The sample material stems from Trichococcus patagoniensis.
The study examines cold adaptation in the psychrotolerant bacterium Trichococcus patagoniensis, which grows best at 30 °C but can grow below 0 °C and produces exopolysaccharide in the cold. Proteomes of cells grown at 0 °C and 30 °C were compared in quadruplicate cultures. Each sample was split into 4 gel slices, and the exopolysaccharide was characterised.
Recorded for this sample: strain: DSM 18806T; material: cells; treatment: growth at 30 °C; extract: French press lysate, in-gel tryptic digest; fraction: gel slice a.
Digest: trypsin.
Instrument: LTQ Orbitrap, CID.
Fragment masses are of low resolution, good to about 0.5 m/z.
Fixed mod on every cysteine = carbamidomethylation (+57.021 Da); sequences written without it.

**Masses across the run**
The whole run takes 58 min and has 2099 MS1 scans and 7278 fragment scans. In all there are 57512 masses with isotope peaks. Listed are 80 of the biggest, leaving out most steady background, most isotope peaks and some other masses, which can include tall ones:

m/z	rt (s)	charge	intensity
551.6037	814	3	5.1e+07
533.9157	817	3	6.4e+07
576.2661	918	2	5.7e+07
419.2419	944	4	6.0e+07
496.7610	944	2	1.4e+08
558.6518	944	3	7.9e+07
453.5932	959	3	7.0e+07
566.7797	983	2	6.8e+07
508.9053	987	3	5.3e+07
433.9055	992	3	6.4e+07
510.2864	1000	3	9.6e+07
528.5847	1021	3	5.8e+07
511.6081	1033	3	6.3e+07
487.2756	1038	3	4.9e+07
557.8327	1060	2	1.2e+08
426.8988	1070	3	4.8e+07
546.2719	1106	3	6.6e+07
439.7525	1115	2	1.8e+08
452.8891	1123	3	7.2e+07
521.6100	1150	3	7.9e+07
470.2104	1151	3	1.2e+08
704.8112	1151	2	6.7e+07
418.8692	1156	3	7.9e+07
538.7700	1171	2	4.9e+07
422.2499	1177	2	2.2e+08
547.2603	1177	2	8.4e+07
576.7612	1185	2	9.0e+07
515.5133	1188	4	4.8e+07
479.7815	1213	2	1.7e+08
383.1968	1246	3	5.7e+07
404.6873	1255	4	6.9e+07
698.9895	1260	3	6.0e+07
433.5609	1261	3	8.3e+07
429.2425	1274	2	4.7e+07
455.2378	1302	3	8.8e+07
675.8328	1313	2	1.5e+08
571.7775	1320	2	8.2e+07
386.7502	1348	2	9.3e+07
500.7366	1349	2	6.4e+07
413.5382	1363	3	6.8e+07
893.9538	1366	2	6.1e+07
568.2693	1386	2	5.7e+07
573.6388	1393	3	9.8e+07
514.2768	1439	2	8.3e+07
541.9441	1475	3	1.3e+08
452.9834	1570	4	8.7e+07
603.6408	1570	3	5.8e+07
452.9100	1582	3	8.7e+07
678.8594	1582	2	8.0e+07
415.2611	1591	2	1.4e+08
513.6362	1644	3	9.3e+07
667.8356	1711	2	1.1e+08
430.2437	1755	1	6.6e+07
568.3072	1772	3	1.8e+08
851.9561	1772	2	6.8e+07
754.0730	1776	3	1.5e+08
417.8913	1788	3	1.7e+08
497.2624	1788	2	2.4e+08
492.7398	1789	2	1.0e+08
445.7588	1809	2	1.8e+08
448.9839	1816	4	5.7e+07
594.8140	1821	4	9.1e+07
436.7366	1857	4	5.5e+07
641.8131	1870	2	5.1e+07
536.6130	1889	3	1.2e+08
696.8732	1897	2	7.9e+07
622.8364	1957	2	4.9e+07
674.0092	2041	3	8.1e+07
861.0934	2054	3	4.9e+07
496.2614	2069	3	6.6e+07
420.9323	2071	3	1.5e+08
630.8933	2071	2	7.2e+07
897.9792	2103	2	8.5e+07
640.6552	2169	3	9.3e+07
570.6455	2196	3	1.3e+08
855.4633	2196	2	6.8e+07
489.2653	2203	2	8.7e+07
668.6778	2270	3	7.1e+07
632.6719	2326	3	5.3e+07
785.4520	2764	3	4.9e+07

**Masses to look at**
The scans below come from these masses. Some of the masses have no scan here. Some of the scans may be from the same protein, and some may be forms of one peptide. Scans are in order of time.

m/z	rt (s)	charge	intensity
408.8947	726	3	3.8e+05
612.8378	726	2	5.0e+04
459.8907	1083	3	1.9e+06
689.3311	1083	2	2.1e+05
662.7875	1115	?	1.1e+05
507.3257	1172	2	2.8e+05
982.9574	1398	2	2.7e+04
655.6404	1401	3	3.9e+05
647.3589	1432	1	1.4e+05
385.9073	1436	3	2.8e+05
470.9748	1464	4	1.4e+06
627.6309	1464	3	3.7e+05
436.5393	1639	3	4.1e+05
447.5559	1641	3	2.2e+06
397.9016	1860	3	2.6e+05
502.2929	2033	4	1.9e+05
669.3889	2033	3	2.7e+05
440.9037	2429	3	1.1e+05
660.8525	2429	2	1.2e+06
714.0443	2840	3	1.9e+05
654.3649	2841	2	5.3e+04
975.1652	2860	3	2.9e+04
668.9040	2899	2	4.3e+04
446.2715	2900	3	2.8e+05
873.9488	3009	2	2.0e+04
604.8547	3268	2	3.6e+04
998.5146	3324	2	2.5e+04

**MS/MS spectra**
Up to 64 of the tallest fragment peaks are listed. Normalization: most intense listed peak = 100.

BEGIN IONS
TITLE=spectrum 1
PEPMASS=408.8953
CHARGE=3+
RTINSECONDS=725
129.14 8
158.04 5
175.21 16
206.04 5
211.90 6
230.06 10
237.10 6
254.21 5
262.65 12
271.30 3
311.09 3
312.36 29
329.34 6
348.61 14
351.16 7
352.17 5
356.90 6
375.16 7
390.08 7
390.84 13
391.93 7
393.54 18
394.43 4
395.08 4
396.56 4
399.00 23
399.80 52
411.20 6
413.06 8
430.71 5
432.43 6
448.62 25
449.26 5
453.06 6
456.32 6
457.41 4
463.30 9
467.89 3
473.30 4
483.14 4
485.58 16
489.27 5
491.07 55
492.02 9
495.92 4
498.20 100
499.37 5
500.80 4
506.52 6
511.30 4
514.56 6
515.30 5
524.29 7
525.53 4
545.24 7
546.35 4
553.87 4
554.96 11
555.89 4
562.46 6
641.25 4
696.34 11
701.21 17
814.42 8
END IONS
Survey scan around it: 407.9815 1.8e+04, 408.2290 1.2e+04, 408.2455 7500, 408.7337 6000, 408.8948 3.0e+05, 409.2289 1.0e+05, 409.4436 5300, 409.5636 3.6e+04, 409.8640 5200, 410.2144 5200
Assigned peaks: 175.21: y(1), 230.06: b(2), 262.65: y(4)^2+, 348.61: y(6)^2+, 411.20: y(3), 413.06: y(7)^2+, 498.20: y(9)^2+, 524.29: y(4), 562.46: y(10)^2+, 696.34: y(6), 701.21: b(7), 814.42: b(8)
Peptide call: TKVAEGDIVHR, almost certain, 99%
From: DNA-directed RNA polymerase subunit beta' (rpoC, A0A2T5IJC0)

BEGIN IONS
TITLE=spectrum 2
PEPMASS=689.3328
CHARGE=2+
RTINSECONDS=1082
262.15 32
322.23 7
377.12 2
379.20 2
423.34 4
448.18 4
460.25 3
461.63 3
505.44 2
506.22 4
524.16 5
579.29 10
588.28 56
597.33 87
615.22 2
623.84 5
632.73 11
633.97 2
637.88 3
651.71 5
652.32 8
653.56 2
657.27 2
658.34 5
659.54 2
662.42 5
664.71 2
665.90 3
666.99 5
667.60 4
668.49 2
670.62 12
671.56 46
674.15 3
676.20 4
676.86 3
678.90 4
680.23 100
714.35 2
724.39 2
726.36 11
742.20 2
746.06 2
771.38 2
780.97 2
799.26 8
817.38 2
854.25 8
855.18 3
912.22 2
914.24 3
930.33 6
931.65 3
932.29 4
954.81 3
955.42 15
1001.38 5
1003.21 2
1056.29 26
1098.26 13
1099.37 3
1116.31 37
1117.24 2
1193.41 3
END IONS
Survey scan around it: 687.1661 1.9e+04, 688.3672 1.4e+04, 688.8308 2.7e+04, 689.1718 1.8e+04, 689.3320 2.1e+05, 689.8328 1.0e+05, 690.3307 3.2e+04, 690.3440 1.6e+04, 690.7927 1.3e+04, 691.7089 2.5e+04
Assigned peaks: 262.15: y(2), 322.23: b(3), 377.12: y(3), 448.18: y(4), 506.22: b(5)-H2O, 524.16: b(5), 579.29: y(5), 588.28: y(10)-H2O^2+, 597.33: y(10)^2+, 632.73: y(11)^2+, 652.32: b(6), 680.23: precursor-H2O^2+, 726.36: y(6), 799.26: b(7), 854.25: y(7), 855.18: y(7) iso1, 912.22: b(8)-H2O, 930.33: b(8), 955.42: y(8), 1001.38: b(9), 1056.29: y(9), 1098.26: b(10)-H2O, 1116.31: b(10), 1117.24: b(10) iso1, 1193.41: y(10)
Peptide call: LAHTTQFMADSR, almost certain, 99%
From: Peptide chain release factor 3 (prfC, A0A2T5IQZ9)

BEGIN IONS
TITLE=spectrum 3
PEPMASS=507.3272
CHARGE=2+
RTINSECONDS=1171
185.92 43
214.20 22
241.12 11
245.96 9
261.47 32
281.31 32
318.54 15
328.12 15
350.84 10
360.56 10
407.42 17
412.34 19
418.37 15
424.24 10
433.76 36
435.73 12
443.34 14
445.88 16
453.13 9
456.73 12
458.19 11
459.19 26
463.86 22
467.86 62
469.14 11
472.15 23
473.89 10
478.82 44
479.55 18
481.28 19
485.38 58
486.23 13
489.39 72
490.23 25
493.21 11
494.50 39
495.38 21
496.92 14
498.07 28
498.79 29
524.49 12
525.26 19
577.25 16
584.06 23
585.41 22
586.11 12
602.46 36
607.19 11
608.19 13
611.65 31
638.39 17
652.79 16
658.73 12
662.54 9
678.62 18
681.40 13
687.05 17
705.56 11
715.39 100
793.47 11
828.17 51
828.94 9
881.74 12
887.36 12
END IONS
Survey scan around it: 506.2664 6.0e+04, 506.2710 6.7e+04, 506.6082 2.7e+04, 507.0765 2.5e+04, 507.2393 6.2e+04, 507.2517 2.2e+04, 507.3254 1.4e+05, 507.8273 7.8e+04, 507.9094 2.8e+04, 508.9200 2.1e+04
Assigned peaks: 185.92: b(2), 412.34: b(4), 478.82: y(8)^2+, 489.39: y(4), 490.23: y(4) iso1, 525.26: b(5), 602.46: y(5), 638.39: b(6), 715.39: y(6), 828.17: y(7)
Peptide call: GKIIIINSR, highly likely, 90%
From: histidine kinase (C8U37_11757, A0A2T5IF41)

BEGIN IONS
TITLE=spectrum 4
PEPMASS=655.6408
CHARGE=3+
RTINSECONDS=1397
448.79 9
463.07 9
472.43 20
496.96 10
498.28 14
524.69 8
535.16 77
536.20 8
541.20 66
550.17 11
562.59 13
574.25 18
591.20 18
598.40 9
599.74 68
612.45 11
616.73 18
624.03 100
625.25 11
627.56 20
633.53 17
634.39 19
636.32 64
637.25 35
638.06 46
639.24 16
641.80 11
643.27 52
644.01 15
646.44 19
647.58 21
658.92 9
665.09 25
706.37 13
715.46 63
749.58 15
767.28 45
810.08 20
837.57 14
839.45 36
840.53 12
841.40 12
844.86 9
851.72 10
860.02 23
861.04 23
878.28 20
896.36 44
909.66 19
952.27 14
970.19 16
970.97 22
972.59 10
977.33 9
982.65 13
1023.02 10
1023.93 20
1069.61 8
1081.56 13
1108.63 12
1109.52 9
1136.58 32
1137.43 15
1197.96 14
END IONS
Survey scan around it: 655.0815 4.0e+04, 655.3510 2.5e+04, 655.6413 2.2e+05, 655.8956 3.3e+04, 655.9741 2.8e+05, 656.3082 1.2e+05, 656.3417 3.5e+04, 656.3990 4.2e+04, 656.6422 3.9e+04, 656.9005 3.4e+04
Assigned peaks: 448.79: y(8)^2+, 498.28: y(9)^2+, 535.16: y(5), 536.20: y(5) iso1, 598.40: y(11)^2+, 599.74: b(10)^2+, 636.32: y(6), 637.25: y(6) iso1, 767.28: y(7), 841.40: b(7), 896.36: y(8), 1069.61: b(9)
Peptide call: LLHEYNAEVEMTPM[+15.9949]GSK, almost certain, 99%
From: Peptide chain release factor 3 (prfC, A0A2T5IQZ9)

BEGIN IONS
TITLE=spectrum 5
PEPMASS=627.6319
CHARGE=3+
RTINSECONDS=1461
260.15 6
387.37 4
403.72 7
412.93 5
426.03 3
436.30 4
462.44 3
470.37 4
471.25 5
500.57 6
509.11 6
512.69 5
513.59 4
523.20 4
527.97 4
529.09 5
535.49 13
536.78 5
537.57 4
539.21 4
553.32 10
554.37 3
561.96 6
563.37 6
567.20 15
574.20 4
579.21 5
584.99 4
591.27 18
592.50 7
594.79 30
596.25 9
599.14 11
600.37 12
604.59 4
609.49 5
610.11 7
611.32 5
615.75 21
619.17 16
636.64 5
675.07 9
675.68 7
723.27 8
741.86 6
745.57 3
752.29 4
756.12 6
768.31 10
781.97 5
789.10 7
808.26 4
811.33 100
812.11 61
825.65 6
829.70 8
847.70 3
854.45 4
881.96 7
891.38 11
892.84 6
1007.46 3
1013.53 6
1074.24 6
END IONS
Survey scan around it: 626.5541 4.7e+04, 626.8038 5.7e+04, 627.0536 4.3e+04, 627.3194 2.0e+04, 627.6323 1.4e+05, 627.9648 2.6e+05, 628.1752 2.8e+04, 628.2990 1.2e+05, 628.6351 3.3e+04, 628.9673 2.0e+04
Assigned peaks: 260.15: b(2), 535.49: y(14)-H2O^3+, 574.20: y(4), 594.79: y(15)^3+, 596.25: b(11)-NH3^2+ or b(11)-H2O^2+, 675.07: y(11)^2+, 768.31: y(13)^2+, 808.26: b(7), 811.33: y(14)^2+, 891.38: y(15)^2+
Peptide call: VCSGEFKPGMDVYVHR, almost certain, 99%
From: Peptide chain release factor 3 (prfC, A0A2T5IQZ9)

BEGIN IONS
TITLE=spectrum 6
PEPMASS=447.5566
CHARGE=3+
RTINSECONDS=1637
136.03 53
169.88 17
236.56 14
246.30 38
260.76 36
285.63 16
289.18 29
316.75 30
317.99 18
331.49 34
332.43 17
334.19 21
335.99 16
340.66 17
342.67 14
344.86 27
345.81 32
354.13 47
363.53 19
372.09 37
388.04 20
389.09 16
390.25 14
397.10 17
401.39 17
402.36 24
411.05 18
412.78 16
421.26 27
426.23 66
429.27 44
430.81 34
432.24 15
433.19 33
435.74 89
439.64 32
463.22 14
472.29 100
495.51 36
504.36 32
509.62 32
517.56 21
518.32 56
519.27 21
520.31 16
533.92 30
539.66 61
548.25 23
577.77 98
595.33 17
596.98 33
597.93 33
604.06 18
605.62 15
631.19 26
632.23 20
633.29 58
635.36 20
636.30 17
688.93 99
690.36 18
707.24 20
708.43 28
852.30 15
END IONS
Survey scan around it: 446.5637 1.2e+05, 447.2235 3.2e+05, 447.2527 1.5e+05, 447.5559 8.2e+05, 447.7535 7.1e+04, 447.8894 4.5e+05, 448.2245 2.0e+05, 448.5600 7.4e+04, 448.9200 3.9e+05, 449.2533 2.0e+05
Assigned peaks: 136.03: imm Y, 246.30: y(2), 334.19: b(2), 344.86: b(5)-H2O^2+, 354.13: b(5)^2+, 439.64: y(7)^2+, 463.22: b(3), 472.29: y(4), 504.36: y(8)^2+, 548.25: b(8)^2+, 577.77: y(9)^2+, 635.36: y(5)
Peptide call: WFEDKYPEVK, almost certain, 99%
From: Peptide chain release factor 3 (prfC, A0A2T5IQZ9)

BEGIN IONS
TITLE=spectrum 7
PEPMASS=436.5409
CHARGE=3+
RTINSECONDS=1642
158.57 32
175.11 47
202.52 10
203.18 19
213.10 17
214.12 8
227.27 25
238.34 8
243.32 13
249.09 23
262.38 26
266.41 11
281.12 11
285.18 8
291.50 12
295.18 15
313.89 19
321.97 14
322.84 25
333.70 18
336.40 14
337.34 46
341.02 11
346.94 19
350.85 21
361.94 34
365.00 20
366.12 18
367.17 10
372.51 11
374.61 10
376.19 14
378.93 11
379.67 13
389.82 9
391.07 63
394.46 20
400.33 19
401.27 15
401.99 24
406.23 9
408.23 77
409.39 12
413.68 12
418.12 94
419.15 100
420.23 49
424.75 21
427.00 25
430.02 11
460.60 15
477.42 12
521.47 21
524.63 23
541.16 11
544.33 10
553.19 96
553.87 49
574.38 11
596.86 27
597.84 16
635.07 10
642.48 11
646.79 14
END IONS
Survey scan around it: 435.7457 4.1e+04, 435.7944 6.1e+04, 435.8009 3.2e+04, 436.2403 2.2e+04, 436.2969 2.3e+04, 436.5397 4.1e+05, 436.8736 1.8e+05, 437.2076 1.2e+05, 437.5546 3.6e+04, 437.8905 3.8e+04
Assigned peaks: 175.11: y(1), 203.18: b(2), 337.34: y(5)^2+, 374.61: b(6)^2+, 553.19: y(8)^2+, 635.07: b(5)
Peptide call: SDWMDIEKQR, more likely than not, 65%
From: Peptide chain release factor 3 (prfC, A0A2T5IQZ9), if the peptide is right

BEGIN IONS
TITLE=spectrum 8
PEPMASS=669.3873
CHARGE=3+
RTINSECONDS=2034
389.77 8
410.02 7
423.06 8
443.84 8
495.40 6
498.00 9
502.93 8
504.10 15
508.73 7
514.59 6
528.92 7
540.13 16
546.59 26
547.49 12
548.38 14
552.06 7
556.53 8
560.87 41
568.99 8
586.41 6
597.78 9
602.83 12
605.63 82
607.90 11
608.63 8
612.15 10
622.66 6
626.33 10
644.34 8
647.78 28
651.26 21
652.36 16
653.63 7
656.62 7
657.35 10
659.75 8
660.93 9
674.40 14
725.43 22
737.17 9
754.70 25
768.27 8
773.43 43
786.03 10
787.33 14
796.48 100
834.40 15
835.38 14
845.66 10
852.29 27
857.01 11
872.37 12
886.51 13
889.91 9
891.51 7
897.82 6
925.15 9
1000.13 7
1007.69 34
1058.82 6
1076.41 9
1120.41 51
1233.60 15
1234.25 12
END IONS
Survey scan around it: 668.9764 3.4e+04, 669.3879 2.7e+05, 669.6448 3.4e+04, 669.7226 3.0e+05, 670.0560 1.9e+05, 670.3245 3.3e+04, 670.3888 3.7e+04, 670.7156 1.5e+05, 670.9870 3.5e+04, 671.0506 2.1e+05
Assigned peaks: 443.84: y(7)^2+, 495.40: b(9)-H2O^2+, 560.87: b(10)^2+, 657.35: y(5)-NH3, 674.40: y(5), 725.43: b(6), 773.43: y(6), 796.48: b(7), 886.51: y(7), 1007.69: b(9), 1233.60: b(11)
Peptide call: RLLDLNAPNIIVQNEKR, almost certain, 99%
From: DNA-directed RNA polymerase subunit beta' (rpoC, A0A2T5IJC0)

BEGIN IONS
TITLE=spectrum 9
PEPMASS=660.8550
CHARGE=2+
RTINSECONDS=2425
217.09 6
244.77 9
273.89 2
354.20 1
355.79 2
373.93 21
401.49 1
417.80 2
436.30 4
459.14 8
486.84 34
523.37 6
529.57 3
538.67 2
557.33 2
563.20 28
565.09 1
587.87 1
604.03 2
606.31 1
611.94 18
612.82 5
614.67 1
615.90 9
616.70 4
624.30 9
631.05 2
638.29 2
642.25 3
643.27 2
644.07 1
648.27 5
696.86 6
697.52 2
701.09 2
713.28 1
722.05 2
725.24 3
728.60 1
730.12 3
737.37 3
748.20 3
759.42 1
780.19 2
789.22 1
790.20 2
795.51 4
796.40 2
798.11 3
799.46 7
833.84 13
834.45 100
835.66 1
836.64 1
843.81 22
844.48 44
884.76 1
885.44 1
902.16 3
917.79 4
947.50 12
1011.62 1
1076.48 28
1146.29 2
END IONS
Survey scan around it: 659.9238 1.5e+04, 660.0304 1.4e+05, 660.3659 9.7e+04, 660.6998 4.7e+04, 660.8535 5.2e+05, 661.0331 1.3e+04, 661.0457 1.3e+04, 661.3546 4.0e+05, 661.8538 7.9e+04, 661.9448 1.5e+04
Assigned peaks: 217.09: a(2), 373.93: b(3), 417.80: y(7)^2+, 436.30: y(3), 459.14: a(4), 486.84: b(4), 523.37: y(4), 624.30: y(5), 697.52: b(6), 737.37: y(6), 834.45: y(7), 947.50: y(8), 1076.48: y(9)
Peptide call: IMELPITSNFR, almost certain, 99%
From: DNA-directed RNA polymerase subunit beta' (rpoC, A0A2T5IJC0)

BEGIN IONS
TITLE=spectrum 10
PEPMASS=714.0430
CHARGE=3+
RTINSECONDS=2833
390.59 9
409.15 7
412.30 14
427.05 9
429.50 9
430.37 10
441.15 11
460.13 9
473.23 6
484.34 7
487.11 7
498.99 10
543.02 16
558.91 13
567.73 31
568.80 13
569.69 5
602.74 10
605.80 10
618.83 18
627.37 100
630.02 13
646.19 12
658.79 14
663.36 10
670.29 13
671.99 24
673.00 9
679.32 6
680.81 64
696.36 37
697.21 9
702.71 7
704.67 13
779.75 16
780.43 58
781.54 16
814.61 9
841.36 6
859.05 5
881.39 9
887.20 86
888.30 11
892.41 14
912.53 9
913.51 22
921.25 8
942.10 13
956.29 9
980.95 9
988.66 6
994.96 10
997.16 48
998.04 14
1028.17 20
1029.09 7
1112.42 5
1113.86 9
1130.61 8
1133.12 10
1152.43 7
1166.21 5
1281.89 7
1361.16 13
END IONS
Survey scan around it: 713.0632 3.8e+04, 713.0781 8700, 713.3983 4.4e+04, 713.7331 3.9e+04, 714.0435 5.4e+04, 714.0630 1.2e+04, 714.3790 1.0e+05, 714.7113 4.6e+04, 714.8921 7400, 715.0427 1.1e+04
Assigned peaks: 390.59: y(6)^2+, 409.15: b(4)-H2O, 427.05: b(4), 441.15: y(3), 627.37: y(10)^2+, 671.99: b(12)-H2O^2+, 680.81: b(12)^2+, 780.43: y(6), 781.54: y(6) iso1, 841.36: b(15)-H2O^2+, 881.39: y(7), 887.20: b(8), 888.30: b(8) iso1, 912.53: y(15)-H2O^2+, 921.25: y(15)^2+, 997.16: b(17)^2+, 1028.17: y(8), 1029.09: y(8) iso1, 1112.42: b(10)
Peptide call: KGLQFEALPQFTPELFM[+15.9949]K, highly likely, 90%
From: Peptide chain release factor 3 (prfC, A0A2T5IQZ9)

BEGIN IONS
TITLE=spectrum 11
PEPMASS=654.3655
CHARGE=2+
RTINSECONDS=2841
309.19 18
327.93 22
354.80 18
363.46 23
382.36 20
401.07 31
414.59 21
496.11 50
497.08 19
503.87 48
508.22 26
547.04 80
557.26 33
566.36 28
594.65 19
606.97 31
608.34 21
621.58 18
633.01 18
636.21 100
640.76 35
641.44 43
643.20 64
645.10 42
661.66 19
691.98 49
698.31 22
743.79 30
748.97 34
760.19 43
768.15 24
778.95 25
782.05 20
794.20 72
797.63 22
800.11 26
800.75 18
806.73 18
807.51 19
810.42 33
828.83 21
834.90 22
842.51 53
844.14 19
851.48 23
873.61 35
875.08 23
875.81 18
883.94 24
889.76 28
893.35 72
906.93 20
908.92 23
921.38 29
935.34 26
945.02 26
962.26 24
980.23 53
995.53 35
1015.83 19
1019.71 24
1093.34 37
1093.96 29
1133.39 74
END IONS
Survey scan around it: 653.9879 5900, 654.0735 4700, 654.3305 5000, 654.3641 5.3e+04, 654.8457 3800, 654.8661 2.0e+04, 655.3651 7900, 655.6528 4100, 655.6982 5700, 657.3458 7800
Assigned peaks: 327.93: b(3), 401.07: y(3), 496.11: b(5)-H2O, 497.08: b(5)-H2O iso1, 643.20: b(6), 645.10: precursor-H2O^2+, 794.20: y(6), 893.35: y(7), 980.23: y(8), 1093.34: y(9), 1133.39: b(10)
Peptide call: DVLSVETYLLR, almost certain, 99%
From: DNA-directed RNA polymerase subunit beta' (rpoC, A0A2T5IJC0)

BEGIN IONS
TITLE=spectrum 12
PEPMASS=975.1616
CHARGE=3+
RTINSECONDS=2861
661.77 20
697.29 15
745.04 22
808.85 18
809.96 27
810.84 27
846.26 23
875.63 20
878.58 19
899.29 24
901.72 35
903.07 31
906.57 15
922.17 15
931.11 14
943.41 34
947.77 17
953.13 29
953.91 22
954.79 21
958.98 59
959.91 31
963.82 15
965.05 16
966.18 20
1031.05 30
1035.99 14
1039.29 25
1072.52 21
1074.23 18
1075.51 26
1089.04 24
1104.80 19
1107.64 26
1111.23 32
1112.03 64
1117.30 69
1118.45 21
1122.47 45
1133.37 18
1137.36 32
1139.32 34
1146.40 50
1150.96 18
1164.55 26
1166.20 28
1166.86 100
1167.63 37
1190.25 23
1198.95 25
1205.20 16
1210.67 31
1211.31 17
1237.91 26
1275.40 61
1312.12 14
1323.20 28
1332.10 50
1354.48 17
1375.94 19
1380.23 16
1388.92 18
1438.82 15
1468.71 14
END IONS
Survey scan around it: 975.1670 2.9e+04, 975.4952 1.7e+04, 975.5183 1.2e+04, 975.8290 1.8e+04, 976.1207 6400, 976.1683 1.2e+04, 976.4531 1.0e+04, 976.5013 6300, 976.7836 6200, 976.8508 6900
Assigned peaks: 697.29: b(7), 846.26: y(7), 901.72: b(17)^2+, 1122.47: y(9), 1146.40: b(21)^2+, 1164.55: y(20)^2+, 1211.31: b(22)^2+, 1275.40: b(23)^2+, 1312.12: y(23)^2+, 1332.10: b(24)^2+, 1354.48: b(13)
Peptide call: DGKPVVTPSQDMVLGNYYLTLEEINK, almost certain, 99%
From: DNA-directed RNA polymerase subunit beta' (rpoC, A0A2T5IJC0)

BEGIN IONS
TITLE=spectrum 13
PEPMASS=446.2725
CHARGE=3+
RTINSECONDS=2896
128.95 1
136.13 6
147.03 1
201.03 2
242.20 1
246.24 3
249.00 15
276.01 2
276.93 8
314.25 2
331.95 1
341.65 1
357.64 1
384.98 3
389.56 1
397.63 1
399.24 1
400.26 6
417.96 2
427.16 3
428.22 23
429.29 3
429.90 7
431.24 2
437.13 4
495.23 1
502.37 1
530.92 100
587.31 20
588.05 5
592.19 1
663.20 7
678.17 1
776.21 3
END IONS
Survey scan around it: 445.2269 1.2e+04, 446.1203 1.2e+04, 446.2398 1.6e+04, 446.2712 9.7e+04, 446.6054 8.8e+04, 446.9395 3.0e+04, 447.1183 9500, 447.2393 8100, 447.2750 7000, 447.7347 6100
Assigned peaks: 249.00: a(2), 276.93: b(2), 429.90: b(4)-H2O, 530.92: y(10)^2+, 587.31: y(11)^2+, 663.20: y(6), 776.21: y(7)
Peptide call: YLGNIIAAVFKK, almost certain, 99%
From: DNA-directed RNA polymerase subunit beta' (rpoC, A0A2T5IJC0)

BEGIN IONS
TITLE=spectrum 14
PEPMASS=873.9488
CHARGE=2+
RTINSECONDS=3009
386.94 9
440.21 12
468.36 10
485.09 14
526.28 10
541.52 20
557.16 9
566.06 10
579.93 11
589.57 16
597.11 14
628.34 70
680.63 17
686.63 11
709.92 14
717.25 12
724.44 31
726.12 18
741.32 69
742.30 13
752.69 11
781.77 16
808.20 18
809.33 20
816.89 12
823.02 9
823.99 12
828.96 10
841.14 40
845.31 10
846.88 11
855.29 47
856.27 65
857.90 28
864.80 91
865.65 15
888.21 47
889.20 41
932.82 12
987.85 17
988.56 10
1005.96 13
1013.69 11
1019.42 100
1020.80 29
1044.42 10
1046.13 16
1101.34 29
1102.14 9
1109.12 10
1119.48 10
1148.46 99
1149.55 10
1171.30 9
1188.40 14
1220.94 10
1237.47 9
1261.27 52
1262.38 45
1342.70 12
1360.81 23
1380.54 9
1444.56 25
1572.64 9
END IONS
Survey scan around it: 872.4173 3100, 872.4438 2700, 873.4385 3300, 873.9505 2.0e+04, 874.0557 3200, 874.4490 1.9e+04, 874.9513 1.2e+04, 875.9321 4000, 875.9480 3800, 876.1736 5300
Assigned peaks: 386.94: b(4), 440.21: y(4), 468.36: b(5)-H2O, 628.34: y(6), 724.44: y(13)^2+, 741.32: y(7), 742.30: y(7) iso1, 809.33: y(15)^2+, 864.80: precursor-H2O^2+, 888.21: y(8), 1019.42: y(9), 1101.34: b(10)-H2O, 1119.48: b(10), 1148.46: y(10), 1149.55: y(10) iso1, 1188.40: b(11)-H2O, 1261.27: y(11), 1262.38: y(11) iso1, 1342.70: y(12)-H2O, 1360.81: y(12), 1444.56: b(13), 1572.64: b(15)
Peptide call: EGLSVLEMFISTHGAR, almost certain, 99%
From: DNA-directed RNA polymerase subunit beta' (rpoC, A0A2T5IJC0)

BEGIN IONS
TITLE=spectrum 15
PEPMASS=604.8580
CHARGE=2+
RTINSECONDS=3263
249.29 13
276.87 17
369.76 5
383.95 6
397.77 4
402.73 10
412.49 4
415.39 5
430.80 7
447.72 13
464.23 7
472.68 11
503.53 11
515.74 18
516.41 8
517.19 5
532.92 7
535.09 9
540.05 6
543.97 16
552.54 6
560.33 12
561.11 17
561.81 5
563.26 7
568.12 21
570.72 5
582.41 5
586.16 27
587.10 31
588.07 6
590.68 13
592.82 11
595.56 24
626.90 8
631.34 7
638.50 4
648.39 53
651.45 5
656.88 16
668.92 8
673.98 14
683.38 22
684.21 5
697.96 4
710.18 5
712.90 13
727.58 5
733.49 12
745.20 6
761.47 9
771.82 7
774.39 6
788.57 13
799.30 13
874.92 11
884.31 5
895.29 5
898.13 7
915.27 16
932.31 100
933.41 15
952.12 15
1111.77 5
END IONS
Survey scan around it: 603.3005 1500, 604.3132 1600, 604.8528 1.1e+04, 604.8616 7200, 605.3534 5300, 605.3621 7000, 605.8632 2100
Relative to scan 13, this peptide measures about 128.09 Da lighter. Recurring here: scan 13's b(2). Moved by the same mass: that scan's y(6) to 535.09 (y(5) here), y(7) to 648.39 (y(6) here).
Assigned peaks: 276.87: b(2), 464.23: y(4), 535.09: y(5), 543.97: b(5)-NH3, 561.11: b(5), 595.56: precursor-H2O^2+, 648.39: y(6), 673.98: b(6), 745.20: b(7), 761.47: y(7), 799.30: b(8)-NH3, 898.13: b(9)-NH3, 915.27: b(9), 932.31: y(9), 933.41: y(9) iso1
Peptide call: YLGNIIAAVFK, almost certain, 99%
From: DNA-directed RNA polymerase subunit beta' (rpoC, A0A2T5IJC0)

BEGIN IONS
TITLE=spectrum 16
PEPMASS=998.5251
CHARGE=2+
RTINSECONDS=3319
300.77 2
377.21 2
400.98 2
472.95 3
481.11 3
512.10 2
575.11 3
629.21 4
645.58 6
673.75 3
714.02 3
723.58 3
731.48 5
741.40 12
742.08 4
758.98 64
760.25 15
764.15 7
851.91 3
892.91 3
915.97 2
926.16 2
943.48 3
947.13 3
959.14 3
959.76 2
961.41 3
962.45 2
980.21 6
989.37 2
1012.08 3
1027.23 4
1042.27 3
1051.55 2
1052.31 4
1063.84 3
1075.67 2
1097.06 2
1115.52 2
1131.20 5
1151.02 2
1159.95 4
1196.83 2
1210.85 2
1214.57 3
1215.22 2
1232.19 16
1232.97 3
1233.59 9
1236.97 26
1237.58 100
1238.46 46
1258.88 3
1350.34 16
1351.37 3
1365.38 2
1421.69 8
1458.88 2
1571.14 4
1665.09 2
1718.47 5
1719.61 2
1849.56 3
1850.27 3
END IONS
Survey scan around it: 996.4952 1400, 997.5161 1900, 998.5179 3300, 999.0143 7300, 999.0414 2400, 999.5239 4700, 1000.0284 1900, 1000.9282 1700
Assigned peaks: 575.11: b(5), 742.08: b(7)-NH3, 758.98: b(7), 764.15: y(6), 989.37: precursor-H2O^2+, 1012.08: y(8), 1131.20: b(10), 1215.22: b(11)-NH3, 1232.19: b(11), 1237.58: y(10), 1238.46: y(10) iso1, 1350.34: y(11), 1351.37: y(11) iso1, 1718.47: b(15), 1719.61: b(15) iso1, 1849.56: b(16)
Peptide call: GLQFEALPQFTPELFMK, almost certain, 99%
From: Peptide chain release factor 3 (prfC, A0A2T5IQZ9)

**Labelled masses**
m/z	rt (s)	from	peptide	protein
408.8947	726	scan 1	TKVAEGDIVHR	rpoC
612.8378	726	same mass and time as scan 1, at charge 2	TKVAEGDIVHR	rpoC
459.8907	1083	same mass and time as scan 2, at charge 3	LAHTTQFMADSR	prfC
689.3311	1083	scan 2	LAHTTQFMADSR	prfC
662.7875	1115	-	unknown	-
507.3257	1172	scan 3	GKIIIINSR	histidine kinase (A0A2T5IF41)
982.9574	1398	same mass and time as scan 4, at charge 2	LLHEYNAEVEMTPM[+15.9949]GSK	prfC
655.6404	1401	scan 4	LLHEYNAEVEMTPM[+15.9949]GSK	prfC
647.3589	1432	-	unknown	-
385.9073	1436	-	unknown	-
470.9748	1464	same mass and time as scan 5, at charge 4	VCSGEFKPGMDVYVHR	prfC
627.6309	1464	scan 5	VCSGEFKPGMDVYVHR	prfC
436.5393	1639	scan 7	SDWMDIEKQR (uncertain)	prfC, if the peptide is right
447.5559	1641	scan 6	WFEDKYPEVK	prfC
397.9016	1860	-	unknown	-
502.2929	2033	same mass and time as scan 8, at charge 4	RLLDLNAPNIIVQNEKR	rpoC
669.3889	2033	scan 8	RLLDLNAPNIIVQNEKR	rpoC
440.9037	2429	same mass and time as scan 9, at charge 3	IMELPITSNFR	rpoC
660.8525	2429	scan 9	IMELPITSNFR	rpoC
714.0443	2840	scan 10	KGLQFEALPQFTPELFM[+15.9949]K	prfC
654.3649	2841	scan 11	DVLSVETYLLR	rpoC
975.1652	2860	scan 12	DGKPVVTPSQDMVLGNYYLTLEEINK	rpoC
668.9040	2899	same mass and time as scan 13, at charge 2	YLGNIIAAVFKK	rpoC
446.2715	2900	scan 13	YLGNIIAAVFKK	rpoC
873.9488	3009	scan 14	EGLSVLEMFISTHGAR	rpoC
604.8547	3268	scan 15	YLGNIIAAVFK	rpoC
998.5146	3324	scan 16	GLQFEALPQFTPELFMK	prfC

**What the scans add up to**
- Scans 1, 8, 9, 11, 12, 13, 14 and 15: 8 peptides of DNA-directed RNA polymerase subunit beta' (rpoC, A0A2T5IJC0). These scans cover residues 270-286, 484-509, 619-630, 758-784, 1011-1021 and 1040-1050 of its 1214 residues.
- Scans 2, 4, 5, 6, 10 and 16: 6 peptides of Peptide chain release factor 3 (prfC, A0A2T5IQZ9). These scans cover residues 320-335, 342-353, 384-401, 454-470 and 511-520 of its 525 residues. Scan 7 may belong here too.